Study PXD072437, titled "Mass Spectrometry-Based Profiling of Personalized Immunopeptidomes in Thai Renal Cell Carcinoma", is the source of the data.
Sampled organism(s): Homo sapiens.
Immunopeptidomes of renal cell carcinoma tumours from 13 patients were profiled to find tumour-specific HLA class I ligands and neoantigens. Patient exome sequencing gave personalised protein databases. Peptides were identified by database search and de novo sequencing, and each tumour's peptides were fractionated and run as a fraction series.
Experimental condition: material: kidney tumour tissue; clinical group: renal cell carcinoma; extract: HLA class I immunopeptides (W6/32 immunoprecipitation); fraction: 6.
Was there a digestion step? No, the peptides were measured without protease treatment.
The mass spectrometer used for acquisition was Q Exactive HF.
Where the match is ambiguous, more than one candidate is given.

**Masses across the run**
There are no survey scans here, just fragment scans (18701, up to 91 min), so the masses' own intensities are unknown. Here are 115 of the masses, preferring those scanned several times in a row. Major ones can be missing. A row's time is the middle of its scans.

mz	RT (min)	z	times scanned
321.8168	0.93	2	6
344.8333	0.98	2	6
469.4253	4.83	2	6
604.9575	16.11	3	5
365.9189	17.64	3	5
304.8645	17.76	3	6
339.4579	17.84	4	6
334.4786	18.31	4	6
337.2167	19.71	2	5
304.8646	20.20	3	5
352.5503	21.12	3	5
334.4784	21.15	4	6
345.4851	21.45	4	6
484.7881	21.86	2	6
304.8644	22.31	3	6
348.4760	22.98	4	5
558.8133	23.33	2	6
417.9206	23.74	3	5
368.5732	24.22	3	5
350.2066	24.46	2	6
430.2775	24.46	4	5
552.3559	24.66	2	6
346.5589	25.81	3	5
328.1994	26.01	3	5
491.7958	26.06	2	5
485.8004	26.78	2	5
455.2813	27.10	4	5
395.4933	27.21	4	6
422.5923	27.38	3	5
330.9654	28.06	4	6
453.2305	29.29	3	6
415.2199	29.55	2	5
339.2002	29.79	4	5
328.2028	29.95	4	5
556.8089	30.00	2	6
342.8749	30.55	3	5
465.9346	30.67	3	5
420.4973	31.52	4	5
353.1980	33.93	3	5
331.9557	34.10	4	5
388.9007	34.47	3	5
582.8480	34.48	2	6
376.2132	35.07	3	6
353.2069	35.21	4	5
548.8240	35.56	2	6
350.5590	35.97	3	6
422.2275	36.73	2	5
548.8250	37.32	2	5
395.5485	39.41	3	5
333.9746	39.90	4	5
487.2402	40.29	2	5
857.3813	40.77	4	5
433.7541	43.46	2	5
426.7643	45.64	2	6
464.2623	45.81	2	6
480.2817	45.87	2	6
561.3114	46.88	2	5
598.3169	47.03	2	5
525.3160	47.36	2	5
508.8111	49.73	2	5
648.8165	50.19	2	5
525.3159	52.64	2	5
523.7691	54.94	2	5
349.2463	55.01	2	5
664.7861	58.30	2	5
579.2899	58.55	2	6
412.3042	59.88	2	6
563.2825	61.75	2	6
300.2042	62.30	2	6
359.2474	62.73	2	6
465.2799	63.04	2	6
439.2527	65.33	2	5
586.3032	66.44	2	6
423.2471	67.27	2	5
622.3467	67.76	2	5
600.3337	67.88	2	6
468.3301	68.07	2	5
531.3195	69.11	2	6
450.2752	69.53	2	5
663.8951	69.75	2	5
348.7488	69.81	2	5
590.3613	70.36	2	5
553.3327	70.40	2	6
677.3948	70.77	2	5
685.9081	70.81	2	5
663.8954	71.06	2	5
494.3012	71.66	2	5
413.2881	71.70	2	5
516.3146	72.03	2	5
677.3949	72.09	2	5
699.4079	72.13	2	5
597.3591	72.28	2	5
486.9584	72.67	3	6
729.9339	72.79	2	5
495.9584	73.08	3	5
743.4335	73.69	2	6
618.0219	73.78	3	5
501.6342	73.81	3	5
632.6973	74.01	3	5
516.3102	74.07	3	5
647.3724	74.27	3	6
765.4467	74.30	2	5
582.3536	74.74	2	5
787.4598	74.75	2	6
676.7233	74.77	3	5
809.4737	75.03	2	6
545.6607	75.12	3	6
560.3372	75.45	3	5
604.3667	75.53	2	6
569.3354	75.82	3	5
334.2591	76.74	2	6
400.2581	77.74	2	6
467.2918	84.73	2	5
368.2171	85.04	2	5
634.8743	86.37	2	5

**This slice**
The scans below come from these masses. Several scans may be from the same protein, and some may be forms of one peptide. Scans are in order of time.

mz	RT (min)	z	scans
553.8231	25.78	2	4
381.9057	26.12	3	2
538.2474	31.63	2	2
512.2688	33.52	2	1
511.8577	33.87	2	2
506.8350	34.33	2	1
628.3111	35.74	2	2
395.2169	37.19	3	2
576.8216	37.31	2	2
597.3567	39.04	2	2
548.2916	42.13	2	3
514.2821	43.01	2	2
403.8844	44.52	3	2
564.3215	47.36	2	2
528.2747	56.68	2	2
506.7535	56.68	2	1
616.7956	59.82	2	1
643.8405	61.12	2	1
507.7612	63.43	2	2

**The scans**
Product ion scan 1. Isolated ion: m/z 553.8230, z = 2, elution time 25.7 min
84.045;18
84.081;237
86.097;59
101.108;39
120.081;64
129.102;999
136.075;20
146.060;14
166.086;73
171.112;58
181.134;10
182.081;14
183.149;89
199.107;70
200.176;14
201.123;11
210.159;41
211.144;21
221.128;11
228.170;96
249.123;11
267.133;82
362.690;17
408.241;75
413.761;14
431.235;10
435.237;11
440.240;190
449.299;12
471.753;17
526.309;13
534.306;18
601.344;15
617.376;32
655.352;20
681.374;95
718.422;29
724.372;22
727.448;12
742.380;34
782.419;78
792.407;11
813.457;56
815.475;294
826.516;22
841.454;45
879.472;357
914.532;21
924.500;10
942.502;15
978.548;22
Candidates, best first: {"KVPTFVRM(ox)L": "99%"}
Assigned peaks: {"435.237": "y3", "534.306": "y4", "681.374": "y5", "782.419": "y6", "879.472": "y7", "440.240": "y7++", "978.548": "y8", "228.170": "b2", "617.376": "y5-CH4SO", "718.422": "y6-CH4SO", "815.475": "y7-CH4SO", "408.241": "y7-CH4SO++", "431.235": "y7-H2O++", "210.159": "b2-H2O", "211.144": "b2-NH3", "101.108": "a1", "200.176": "a2", "601.344": "internal PTFVR", "84.081": "immonium K-NH3", "86.097": "immonium L/I", "120.081": "immonium F"}

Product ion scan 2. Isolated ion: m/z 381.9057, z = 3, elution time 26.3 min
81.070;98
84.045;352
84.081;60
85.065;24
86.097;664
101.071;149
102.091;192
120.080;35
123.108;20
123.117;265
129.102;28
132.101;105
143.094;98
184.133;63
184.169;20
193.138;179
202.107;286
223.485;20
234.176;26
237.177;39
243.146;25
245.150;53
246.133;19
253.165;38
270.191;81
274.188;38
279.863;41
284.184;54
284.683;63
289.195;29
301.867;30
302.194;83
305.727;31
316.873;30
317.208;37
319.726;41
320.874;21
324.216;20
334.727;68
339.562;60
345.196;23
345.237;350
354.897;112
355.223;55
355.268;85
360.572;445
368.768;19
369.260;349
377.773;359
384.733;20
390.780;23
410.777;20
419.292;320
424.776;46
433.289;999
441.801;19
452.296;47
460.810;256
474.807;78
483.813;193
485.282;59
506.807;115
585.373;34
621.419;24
Candidates, best first: {"IRIRVVQM(ox)L": "99%"}
Assigned peaks: {"132.101": "y1", "270.191": "b2", "319.726": "b5++", "369.260": "b6++", "433.289": "b7++", "506.807": "b8++", "253.165": "b2-NH3", "621.419": "b5-NH3", "424.776": "b7-NH3++", "360.572": "prec-CH4SO+++", "84.045": "immonium Q-NH3", "86.097": "immonium L/I", "101.071": "immonium Q"}

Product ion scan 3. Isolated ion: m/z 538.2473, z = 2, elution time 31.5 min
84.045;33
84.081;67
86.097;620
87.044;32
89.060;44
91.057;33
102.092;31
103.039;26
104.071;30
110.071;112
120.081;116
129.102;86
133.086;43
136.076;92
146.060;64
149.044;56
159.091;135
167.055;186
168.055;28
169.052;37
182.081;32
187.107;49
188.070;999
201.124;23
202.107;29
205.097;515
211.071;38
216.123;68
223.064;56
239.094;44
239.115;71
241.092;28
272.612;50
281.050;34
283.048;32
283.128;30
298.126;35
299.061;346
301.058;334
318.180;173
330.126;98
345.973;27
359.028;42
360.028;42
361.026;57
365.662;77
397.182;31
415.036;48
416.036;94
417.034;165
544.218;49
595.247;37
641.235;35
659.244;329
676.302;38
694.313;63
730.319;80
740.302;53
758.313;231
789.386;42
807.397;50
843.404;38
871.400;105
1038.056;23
Candidates, best first: {"HTTGM(ox)DVLW": "99%"}
Assigned peaks: {"205.097": "y1", "318.180": "y2", "239.115": "b2", "397.182": "b4", "544.218": "b5", "272.612": "b5++", "659.244": "b6", "330.126": "b6++", "758.313": "b7", "871.400": "b8", "595.247": "b6-CH4SO", "641.235": "b6-H2O", "694.313": "b7-CH4SO", "740.302": "b7-H2O", "807.397": "b8-CH4SO", "730.319": "a7", "843.404": "a8", "86.097": "immonium L/I", "110.071": "immonium H", "159.091": "immonium W"}

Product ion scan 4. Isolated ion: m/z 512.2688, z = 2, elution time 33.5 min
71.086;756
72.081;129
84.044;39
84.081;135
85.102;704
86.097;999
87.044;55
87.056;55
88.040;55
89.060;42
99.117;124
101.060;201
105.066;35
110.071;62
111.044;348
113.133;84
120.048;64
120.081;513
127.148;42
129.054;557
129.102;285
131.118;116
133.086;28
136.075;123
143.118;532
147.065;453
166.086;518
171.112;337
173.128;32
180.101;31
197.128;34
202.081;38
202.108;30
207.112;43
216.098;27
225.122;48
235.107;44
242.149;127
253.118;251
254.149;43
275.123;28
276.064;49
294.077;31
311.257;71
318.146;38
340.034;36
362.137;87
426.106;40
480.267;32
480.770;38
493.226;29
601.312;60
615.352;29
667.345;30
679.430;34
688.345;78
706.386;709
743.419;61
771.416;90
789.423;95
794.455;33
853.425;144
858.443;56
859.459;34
Candidates, best first: {"GLM(ox)PRSLSF": "95%"}
Assigned peaks: {"166.086": "y1", "253.118": "y2", "706.386": "y6", "853.425": "y7", "171.112": "b2", "318.146": "b3", "771.416": "b7", "858.443": "b8", "235.107": "y2-H2O", "789.423": "y7-CH4SO", "254.149": "b3-CH4SO", "794.455": "b8-CH4SO", "143.118": "a2", "743.419": "a7", "480.267": "prec-CH4SO++", "86.097": "immonium L/I", "120.081": "immonium F", "480.770": "prec-CH4SO++ isotope"}

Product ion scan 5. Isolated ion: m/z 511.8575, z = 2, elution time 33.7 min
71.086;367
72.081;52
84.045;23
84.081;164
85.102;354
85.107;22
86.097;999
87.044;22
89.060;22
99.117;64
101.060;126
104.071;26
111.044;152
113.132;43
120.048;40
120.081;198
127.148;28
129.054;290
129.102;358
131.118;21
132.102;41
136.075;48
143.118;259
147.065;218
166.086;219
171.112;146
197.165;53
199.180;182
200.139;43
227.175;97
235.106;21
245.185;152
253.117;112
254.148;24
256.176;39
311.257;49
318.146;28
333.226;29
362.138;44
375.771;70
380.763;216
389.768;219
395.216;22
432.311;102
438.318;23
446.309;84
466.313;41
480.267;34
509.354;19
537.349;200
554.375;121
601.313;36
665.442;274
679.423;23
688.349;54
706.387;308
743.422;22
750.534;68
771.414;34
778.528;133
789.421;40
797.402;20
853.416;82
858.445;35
Candidates, best first: {"RVPIAKILL": "99%"}
Assigned peaks: {"132.102": "y1", "245.185": "y2", "256.176": "b2", "466.313": "b4", "537.349": "b5", "665.442": "b6", "333.226": "b6++", "778.528": "b7", "389.768": "b7++", "446.309": "b8++", "227.175": "y2-H2O", "380.763": "b7-H2O++", "438.318": "a4", "509.354": "a5", "750.534": "a7", "72.081": "immonium V", "84.081": "immonium K-NH3", "86.097": "immonium L/I"}

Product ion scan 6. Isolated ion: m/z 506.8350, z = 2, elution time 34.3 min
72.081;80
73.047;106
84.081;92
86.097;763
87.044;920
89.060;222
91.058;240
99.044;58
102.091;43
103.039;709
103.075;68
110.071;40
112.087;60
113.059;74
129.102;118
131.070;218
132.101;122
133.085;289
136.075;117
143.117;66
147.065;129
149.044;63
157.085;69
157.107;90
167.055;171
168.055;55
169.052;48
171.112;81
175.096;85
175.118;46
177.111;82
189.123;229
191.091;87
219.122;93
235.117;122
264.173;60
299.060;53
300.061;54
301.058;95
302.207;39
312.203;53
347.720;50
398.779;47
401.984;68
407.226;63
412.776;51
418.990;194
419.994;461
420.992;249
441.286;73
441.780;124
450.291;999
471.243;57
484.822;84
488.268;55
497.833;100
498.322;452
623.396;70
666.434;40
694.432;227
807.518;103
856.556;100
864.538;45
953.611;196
Candidates, best first: {"RTLRLALGL": "99%"}
Assigned peaks: {"132.101": "y1", "189.123": "y2", "302.207": "y3", "856.556": "y8", "264.173": "b4++", "412.776": "b7++", "441.286": "b8++", "171.112": "y2-H2O", "623.396": "b5-NH3", "312.203": "b5-NH3++", "694.432": "b6-NH3", "347.720": "b6-NH3++", "807.518": "b7-NH3", "864.538": "b8-NH3", "497.833": "prec-H2O++", "498.322": "prec-NH3++", "86.097": "immonium L/I", "112.087": "immonium R-NH3"}

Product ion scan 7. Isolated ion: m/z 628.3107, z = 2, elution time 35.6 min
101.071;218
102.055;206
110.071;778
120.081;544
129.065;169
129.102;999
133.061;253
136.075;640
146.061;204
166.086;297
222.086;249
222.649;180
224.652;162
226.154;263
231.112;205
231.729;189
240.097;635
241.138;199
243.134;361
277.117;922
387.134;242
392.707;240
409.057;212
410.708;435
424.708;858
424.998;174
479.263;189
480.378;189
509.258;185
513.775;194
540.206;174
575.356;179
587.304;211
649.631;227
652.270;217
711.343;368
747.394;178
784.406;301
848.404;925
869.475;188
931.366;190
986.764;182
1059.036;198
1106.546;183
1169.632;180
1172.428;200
Candidates, best first: {"(pyro)-QQM(ox)PKVHIEF": "99%"}
Assigned peaks: {"166.086": "y1", "869.475": "y7", "240.097": "b2", "387.134": "b3", "711.343": "b6", "848.404": "b7", "424.708": "b7++", "277.117": "y2-H2O", "222.086": "b2-H2O", "784.406": "b7-CH4SO", "226.154": "internal PK", "243.134": "internal IE", "479.263": "internal VHIE", "101.071": "immonium Q", "102.055": "immonium E", "110.071": "immonium H", "120.081": "immonium F"}

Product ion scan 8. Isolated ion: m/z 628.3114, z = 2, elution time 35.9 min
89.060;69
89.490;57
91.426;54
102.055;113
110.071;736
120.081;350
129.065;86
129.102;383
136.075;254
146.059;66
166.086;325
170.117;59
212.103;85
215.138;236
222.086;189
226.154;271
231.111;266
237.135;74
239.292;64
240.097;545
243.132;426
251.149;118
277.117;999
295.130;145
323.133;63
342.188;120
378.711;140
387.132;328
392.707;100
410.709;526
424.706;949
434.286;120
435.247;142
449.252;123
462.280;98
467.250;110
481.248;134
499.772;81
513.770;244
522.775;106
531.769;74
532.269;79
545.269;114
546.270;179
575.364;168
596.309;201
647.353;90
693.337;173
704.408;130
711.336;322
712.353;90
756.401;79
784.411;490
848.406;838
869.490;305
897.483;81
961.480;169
The same precursor as scan 7 and at about the same time. The peaks in common include that scan's b2, b3, b7, b7++, y1 and y7.
Candidates, best first: {"(pyro)-QQM(ox)PKVHIEF": "99%"}
Assigned peaks: {"166.086": "y1", "295.130": "y2", "545.269": "y4", "869.490": "y7", "435.247": "y7++", "240.097": "b2", "387.132": "b3", "848.406": "b7", "424.706": "b7++", "961.480": "b8", "481.248": "b8++", "277.117": "y2-H2O", "222.086": "b2-H2O", "323.133": "b3-CH4SO", "647.353": "b6-CH4SO", "693.337": "b6-H2O", "784.411": "b7-CH4SO", "212.103": "a2", "596.309": "prec-CH4SO++", "215.138": "internal IE-CO", "226.154": "internal PK", "237.135": "internal VH", "243.132": "internal IE", "251.149": "internal HI", "462.280": "internal PKVH", "575.364": "internal PKVHI", "704.408": "internal PKVHIE", "102.055": "immonium E", "110.071": "immonium H", "120.081": "immonium F"}

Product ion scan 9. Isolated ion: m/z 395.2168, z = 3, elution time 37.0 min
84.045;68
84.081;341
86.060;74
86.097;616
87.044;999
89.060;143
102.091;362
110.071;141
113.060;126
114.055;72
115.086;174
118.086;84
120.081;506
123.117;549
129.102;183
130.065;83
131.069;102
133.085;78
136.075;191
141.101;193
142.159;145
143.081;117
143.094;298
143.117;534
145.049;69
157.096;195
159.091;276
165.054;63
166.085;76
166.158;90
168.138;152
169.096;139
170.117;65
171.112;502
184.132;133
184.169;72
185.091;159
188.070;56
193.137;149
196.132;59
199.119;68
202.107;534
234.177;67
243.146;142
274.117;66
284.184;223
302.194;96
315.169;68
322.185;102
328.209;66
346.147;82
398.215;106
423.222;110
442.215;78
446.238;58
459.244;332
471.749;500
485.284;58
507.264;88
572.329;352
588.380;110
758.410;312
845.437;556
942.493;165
Candidates, best first: {"VAAPSWLHRF": "99%"}
Assigned peaks: {"166.085": "y1", "322.185": "y2", "459.244": "y3", "572.329": "y4", "758.410": "y5", "845.437": "y6", "423.222": "y6++", "942.493": "y7", "471.749": "y7++", "507.264": "y8++", "171.112": "b2", "442.215": "y3-NH3", "143.117": "a2", "115.086": "internal AA-CO", "141.101": "internal AP-CO", "143.081": "internal AA", "157.096": "internal PS-CO", "169.096": "internal AP", "185.091": "internal PS", "274.117": "internal SW", "86.097": "immonium L/I", "110.071": "immonium H", "120.081": "immonium F", "159.091": "immonium W"}

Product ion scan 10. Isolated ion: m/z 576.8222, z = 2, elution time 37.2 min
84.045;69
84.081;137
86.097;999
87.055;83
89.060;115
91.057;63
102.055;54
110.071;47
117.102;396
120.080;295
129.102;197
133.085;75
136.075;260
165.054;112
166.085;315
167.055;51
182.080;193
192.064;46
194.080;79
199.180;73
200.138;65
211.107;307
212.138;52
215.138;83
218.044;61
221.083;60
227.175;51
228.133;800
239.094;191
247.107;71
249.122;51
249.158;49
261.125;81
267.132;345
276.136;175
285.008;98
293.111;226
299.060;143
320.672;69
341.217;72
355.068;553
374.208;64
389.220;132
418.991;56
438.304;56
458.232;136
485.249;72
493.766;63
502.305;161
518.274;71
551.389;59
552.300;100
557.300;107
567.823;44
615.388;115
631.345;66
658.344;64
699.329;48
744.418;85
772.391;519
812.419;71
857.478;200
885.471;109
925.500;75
Candidates, best first: {"VQILM(ox)KIEY": "99%"}
Assigned peaks: {"182.080": "y1", "552.300": "y4", "699.329": "y5", "812.419": "y6", "925.500": "y7", "228.133": "b2", "341.217": "b3", "293.111": "y2-H2O", "518.274": "y8-H2O++", "211.107": "b2-NH3", "200.138": "a2", "374.208": "internal ILM(ox)", "389.220": "internal LM(ox)K", "502.305": "internal ILM(ox)K", "84.045": "immonium E-H2O", "84.081": "immonium K-NH3", "86.097": "immonium L/I", "102.055": "immonium E", "136.075": "immonium Y"}

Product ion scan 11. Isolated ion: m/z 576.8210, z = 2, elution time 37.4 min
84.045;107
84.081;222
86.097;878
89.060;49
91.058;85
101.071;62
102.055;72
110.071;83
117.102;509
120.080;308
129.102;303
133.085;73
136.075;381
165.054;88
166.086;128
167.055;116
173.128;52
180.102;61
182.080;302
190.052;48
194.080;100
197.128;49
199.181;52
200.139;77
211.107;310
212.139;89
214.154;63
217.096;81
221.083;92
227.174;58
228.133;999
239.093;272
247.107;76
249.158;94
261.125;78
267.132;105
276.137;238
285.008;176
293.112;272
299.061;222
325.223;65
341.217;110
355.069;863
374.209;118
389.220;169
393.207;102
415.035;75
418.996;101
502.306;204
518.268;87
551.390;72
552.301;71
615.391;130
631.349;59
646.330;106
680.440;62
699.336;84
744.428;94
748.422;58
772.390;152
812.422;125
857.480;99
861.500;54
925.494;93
The same precursor as scan 10 and at about the same time. The peaks in common include scan 10's b2, b3, y1, y4, y5, y6 and y7.
Candidates, best first: {"VQILM(ox)KIEY": "99%"}
Assigned peaks: {"182.080": "y1", "552.301": "y4", "699.336": "y5", "812.422": "y6", "925.494": "y7", "228.133": "b2", "341.217": "b3", "293.112": "y2-H2O", "748.422": "y6-CH4SO", "861.500": "y7-CH4SO", "211.107": "b2-NH3", "200.139": "a2", "374.209": "internal ILM(ox)", "389.220": "internal LM(ox)K", "502.306": "internal ILM(ox)K", "84.045": "immonium E-H2O", "84.081": "immonium K-NH3", "86.097": "immonium L/I", "101.071": "immonium Q", "102.055": "immonium E", "136.075": "immonium Y"}

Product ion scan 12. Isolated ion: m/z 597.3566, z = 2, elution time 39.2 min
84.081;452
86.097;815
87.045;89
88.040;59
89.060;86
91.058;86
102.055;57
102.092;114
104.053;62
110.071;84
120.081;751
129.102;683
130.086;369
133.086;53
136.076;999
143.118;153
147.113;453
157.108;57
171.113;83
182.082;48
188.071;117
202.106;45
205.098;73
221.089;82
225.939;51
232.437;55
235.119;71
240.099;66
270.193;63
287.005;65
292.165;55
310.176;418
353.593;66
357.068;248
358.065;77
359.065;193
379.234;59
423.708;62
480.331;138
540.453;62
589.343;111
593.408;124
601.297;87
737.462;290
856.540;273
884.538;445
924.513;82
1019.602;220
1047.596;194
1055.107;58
Candidates, best first: {"RLPLISGFYK": "99%"}
Assigned peaks: {"147.113": "y1", "310.176": "y2", "601.297": "y5", "924.513": "y8", "270.193": "b2", "480.331": "b4", "593.408": "b5", "737.462": "b7", "884.538": "b8", "1047.596": "b9", "129.102": "y1-H2O", "130.086": "y1-NH3", "292.165": "y2-H2O", "1019.602": "y9-H2O", "856.540": "a8", "205.098": "internal GF", "84.081": "immonium K-NH3", "86.097": "immonium L/I", "120.081": "immonium F", "136.076": "immonium Y"}

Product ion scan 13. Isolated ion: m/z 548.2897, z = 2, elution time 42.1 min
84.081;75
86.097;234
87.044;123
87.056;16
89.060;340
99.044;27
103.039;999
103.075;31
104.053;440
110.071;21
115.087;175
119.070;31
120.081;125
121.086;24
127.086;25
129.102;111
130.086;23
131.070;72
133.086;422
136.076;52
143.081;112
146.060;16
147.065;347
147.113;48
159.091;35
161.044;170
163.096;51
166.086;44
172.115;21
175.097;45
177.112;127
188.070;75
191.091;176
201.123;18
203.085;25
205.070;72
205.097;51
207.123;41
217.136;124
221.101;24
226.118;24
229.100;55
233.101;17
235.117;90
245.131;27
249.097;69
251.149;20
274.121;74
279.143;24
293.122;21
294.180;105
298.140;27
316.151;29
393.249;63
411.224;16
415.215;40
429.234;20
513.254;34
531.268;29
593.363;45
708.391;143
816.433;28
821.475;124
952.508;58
Candidates, best first: {"(pyro)-QYLDISVFK": "99%"}
Assigned peaks: {"147.113": "y1", "294.180": "y2", "393.249": "y3", "593.363": "y5", "708.391": "y6", "821.475": "y7", "129.102": "y1-H2O", "130.086": "y1-NH3", "84.081": "immonium K-NH3", "86.097": "immonium L/I", "120.081": "immonium F", "136.076": "immonium Y", "121.086": "immonium F isotope"}

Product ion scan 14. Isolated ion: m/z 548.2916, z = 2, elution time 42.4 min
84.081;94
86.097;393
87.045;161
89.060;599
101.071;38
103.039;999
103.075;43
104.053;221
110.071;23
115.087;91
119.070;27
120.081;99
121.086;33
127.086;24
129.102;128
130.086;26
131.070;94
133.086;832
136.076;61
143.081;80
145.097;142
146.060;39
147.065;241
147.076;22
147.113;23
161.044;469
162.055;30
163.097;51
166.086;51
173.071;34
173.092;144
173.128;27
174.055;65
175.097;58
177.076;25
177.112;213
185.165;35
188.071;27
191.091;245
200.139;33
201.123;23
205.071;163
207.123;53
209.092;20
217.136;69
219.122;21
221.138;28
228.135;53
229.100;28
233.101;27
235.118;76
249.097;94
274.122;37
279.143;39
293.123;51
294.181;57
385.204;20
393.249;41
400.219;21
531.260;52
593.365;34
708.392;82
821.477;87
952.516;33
Same precursor as scan 13 and at about the same time. Shared peaks include scan 13's y1, y2, y3, y5, y6 and y7.
Candidates, best first: {"(pyro)-QYLDISVFK": "90%"}
Assigned peaks: {"147.113": "y1", "294.181": "y2", "393.249": "y3", "593.365": "y5", "708.392": "y6", "821.477": "y7", "129.102": "y1-H2O", "130.086": "y1-NH3", "84.081": "immonium K-NH3", "86.097": "immonium L/I", "101.071": "immonium Q", "120.081": "immonium F", "136.076": "immonium Y"}

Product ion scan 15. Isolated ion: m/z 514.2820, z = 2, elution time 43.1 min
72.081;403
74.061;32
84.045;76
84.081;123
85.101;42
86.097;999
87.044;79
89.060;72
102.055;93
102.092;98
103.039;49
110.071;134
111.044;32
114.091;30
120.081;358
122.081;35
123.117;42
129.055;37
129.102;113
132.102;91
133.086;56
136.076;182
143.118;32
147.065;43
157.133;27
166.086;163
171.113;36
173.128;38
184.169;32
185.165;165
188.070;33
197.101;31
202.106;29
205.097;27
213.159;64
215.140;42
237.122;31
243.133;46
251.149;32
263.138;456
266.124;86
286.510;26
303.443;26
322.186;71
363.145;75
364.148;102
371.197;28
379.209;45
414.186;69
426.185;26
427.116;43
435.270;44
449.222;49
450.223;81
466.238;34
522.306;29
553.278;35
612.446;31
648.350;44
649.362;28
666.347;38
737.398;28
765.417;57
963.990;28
Candidates, best first: {"HQISSIVPF": "99%"}
Assigned peaks: {"166.086": "y1", "263.138": "y2", "649.362": "y6", "266.124": "b2", "379.209": "b3", "466.238": "b4", "553.278": "b5", "666.347": "b6", "765.417": "b7", "449.222": "b4-NH3", "648.350": "b6-H2O", "185.165": "internal IV-CO", "213.159": "internal IV", "72.081": "immonium V", "84.045": "immonium Q-NH3", "86.097": "immonium L/I", "110.071": "immonium H", "120.081": "immonium F"}

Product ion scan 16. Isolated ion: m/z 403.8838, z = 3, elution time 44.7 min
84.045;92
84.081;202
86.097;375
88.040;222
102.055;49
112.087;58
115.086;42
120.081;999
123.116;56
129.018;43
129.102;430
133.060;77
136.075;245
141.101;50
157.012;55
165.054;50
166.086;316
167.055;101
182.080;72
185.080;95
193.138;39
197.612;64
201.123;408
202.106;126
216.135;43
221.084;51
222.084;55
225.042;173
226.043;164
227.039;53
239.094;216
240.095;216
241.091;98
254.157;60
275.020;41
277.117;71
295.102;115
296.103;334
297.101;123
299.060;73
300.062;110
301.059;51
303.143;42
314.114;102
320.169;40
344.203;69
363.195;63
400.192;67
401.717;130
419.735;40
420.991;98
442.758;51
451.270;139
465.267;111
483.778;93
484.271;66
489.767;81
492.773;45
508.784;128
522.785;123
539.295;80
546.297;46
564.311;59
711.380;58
Candidates, best first: {"DQRVFRLEF": "99%"}
Assigned peaks: {"166.086": "y1", "564.311": "y4", "711.380": "y5", "483.778": "y7++", "400.192": "b3", "401.717": "b6++", "522.785": "b8++", "277.117": "y2-H2O", "546.297": "y4-H2O", "539.295": "y8-NH3++", "88.040": "a1", "84.045": "immonium E-H2O", "86.097": "immonium L/I", "102.055": "immonium E", "112.087": "immonium R-NH3", "120.081": "immonium F"}

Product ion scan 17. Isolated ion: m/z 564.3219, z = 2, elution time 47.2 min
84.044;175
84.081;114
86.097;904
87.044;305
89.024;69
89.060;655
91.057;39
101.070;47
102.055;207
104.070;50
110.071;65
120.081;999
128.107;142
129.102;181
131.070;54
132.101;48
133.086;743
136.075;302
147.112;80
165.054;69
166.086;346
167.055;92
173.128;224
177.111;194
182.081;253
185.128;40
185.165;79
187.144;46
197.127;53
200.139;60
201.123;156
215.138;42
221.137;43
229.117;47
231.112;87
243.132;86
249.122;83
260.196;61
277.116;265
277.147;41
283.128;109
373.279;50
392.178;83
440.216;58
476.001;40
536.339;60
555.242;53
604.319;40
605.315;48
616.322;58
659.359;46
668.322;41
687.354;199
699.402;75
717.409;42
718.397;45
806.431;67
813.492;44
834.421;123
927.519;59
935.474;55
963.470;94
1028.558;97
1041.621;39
Candidates, best first: {"VTDLYYILK": "99%"}
Assigned peaks: {"147.112": "y1", "260.196": "y2", "373.279": "y3", "536.339": "y4", "699.402": "y5", "927.519": "y7", "1028.558": "y8", "201.123": "b2", "129.102": "y1-H2O", "173.128": "a2", "392.178": "internal DLY", "440.216": "internal LYY", "555.242": "internal DLYY", "84.081": "immonium K-NH3", "86.097": "immonium L/I", "136.075": "immonium Y"}

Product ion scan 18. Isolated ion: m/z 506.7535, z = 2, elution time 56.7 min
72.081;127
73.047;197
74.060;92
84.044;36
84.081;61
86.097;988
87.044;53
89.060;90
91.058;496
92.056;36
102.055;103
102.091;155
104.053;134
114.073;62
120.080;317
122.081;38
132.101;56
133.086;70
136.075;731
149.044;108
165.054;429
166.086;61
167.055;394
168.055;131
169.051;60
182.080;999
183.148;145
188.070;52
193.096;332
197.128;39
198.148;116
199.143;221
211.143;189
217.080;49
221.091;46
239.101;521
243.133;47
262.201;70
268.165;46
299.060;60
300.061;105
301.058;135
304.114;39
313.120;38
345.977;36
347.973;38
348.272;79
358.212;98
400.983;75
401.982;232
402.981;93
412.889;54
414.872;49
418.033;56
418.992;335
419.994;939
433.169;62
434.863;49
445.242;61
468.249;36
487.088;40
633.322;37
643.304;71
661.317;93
Candidates, best first: {"PLFSSELGY": "99%"}
Assigned peaks: {"182.080": "y1", "239.101": "y2", "211.143": "b2", "358.212": "b3", "445.242": "b4", "661.317": "b6", "221.091": "y2-H2O", "643.304": "b6-H2O", "183.148": "a2", "633.322": "a6", "304.114": "internal SSE", "84.044": "immonium E-H2O", "86.097": "immonium L/I", "102.055": "immonium E", "120.080": "immonium F", "136.075": "immonium Y"}

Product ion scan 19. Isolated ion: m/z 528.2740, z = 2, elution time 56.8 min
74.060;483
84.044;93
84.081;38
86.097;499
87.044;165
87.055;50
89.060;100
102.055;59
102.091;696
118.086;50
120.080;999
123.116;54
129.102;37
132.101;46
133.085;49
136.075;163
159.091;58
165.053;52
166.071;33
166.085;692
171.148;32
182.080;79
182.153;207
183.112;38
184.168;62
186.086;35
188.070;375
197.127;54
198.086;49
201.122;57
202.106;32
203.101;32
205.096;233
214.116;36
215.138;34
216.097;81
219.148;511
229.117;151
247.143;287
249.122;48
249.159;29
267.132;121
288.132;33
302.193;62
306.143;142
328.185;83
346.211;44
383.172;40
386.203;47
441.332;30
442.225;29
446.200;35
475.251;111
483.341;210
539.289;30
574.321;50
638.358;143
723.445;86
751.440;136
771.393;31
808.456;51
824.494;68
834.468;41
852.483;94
Candidates, best first: {"FVVEVNTTF": "99%"}
Assigned peaks: {"166.085": "y1", "267.132": "y2", "247.143": "b2", "346.211": "b3", "475.251": "b4", "574.321": "b5", "249.122": "y2-H2O", "771.393": "b7-H2O", "219.148": "a2", "328.185": "internal VVE", "442.225": "internal VEVN", "74.060": "immonium T", "84.044": "immonium E-H2O", "87.055": "immonium N", "102.055": "immonium E", "120.080": "immonium F"}

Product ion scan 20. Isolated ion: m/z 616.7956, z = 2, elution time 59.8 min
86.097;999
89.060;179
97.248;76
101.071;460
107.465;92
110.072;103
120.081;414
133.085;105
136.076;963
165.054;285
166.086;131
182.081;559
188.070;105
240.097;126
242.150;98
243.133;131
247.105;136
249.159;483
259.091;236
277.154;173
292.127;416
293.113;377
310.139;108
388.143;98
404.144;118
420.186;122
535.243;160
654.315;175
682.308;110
Candidates, best first: {"YIEEFLQQY": "99%"}
Assigned peaks: {"182.081": "y1", "310.139": "y2", "277.154": "b2", "535.243": "b4", "682.308": "b5", "292.127": "y2-H2O", "293.113": "y2-NH3", "420.186": "y3-H2O", "249.159": "a2", "654.315": "a5", "242.150": "internal LQ", "243.133": "internal IE", "259.091": "internal EE", "86.097": "immonium L/I", "101.071": "immonium Q", "120.081": "immonium F", "136.076": "immonium Y"}

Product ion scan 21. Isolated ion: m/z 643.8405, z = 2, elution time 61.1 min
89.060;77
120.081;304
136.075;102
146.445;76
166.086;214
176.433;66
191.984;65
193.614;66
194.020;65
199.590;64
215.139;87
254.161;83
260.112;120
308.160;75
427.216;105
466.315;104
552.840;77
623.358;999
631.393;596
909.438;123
Candidates, best first: {"(pyro)-QTITNDPRLVF": "90%"}
Assigned peaks: {"166.086": "y1", "631.393": "y5", "427.216": "b4", "909.438": "b8", "308.160": "b3-H2O", "215.139": "internal TI", "254.161": "internal PR", "466.315": "internal PRLV", "120.081": "immonium F"}

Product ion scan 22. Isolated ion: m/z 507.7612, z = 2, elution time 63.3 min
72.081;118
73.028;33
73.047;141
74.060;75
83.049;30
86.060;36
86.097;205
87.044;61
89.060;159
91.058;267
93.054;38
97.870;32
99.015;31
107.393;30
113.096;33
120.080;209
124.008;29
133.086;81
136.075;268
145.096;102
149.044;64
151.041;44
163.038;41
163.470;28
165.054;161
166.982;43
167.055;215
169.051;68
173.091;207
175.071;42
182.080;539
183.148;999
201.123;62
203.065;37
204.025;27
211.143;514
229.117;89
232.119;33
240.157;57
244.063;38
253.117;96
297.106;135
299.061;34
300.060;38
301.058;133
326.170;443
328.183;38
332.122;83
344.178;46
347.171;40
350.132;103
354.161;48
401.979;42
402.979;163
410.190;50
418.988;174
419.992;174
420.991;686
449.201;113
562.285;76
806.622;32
Candidates, best first: {"DSFVLVTAY": "99%"}
Assigned peaks: {"182.080": "y1", "253.117": "y2", "354.161": "y3", "203.065": "b2", "350.132": "b3", "449.201": "b4", "562.285": "b5", "332.122": "b3-H2O", "175.071": "a2", "72.081": "immonium V", "74.060": "immonium T", "86.097": "immonium L/I", "120.080": "immonium F", "136.075": "immonium Y"}

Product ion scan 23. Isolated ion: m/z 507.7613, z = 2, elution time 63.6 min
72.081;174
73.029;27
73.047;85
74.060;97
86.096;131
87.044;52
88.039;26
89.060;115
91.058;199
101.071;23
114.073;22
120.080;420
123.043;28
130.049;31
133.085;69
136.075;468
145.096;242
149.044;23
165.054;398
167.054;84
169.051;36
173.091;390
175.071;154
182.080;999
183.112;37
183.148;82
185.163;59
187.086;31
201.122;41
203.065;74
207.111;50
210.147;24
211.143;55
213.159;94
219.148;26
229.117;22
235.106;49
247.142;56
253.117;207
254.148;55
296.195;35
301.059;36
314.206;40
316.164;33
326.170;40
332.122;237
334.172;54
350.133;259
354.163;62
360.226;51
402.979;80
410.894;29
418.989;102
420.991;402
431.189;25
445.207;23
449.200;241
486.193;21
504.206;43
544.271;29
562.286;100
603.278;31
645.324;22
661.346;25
The same precursor as scan 22 and at about the same time. Recurring here: that scan's b2, b3, b4, b5, y1, y2 and y3.
Candidates, best first: {"DSFVLVTAY": "99%"}
Assigned peaks: {"182.080": "y1", "253.117": "y2", "354.163": "y3", "203.065": "b2", "350.133": "b3", "449.200": "b4", "562.286": "b5", "661.346": "b6", "235.106": "y2-H2O", "332.122": "b3-H2O", "431.189": "b4-H2O", "544.271": "b5-H2O", "88.039": "a1", "175.071": "a2", "145.096": "internal TA-CO", "173.091": "internal TA", "183.112": "internal VT-H2O", "185.163": "internal VL-CO", "201.122": "internal VT", "213.159": "internal VL", "219.148": "internal FV-CO", "247.142": "internal FV", "296.195": "internal LVT-H2O", "314.206": "internal LVT", "316.164": "internal SFV-H2O", "334.172": "internal SFV", "360.226": "internal FVL", "72.081": "immonium V", "74.060": "immonium T", "86.096": "immonium L/I", "120.080": "immonium F", "136.075": "immonium Y"}

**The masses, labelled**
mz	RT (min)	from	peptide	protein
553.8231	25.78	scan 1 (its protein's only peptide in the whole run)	KVPTFVRM(ox)L	PITPNA (rests on one peptide)
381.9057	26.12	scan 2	IRIRVVQM(ox)L	PRKDC
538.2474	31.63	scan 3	HTTGM(ox)DVLW	OGT
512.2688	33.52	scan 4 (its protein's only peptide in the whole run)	GLM(ox)PRSLSF	NHSL1 (rests on one peptide)
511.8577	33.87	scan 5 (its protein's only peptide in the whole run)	RVPIAKILL	UBE3C (rests on one peptide)
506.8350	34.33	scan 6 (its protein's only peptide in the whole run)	RTLRLALGL	TIMP2 (rests on one peptide)
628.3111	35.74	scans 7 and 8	(pyro)-QQM(ox)PKVHIEF	HDLBP
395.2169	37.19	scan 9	VAAPSWLHRF	HDLBP
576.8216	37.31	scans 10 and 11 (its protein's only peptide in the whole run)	VQILM(ox)KIEY	ZNHIT6 (rests on one peptide)
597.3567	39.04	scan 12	RLPLISGFYK	PRKDC
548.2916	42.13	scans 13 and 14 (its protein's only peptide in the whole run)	(pyro)-QYLDISVFK	TLR1 (rests on one peptide)
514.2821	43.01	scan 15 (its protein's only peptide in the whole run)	HQISSIVPF	SEL1L3 (rests on one peptide)
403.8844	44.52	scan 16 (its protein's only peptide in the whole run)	DQRVFRLEF	RTF1 (rests on one peptide)
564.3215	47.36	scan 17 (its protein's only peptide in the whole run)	VTDLYYILK	LDB2 (rests on one peptide)
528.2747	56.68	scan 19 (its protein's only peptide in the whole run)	FVVEVNTTF	PRPF40A (rests on one peptide)
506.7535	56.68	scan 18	PLFSSELGY	IPO7
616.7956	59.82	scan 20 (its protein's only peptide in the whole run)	YIEEFLQQY	SDAD1 (rests on one peptide)
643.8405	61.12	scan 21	(pyro)-QTITNDPRLVF	COL6A3
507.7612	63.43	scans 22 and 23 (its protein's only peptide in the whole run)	DSFVLVTAY	APEX1 (rests on one peptide)

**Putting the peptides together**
- Scans 2 and 12: 2 peptides of DNA-dependent protein kinase catalytic subunit (PRKDC, P78527). These scans cover residues 659-668 and 851-859 of its 4128 residues.
- Scans 7, 8 and 9: 2 peptides of Vigilin (HDLBP, Q00341). These scans cover residues 369-378 and 392-401 of its 1268 residues.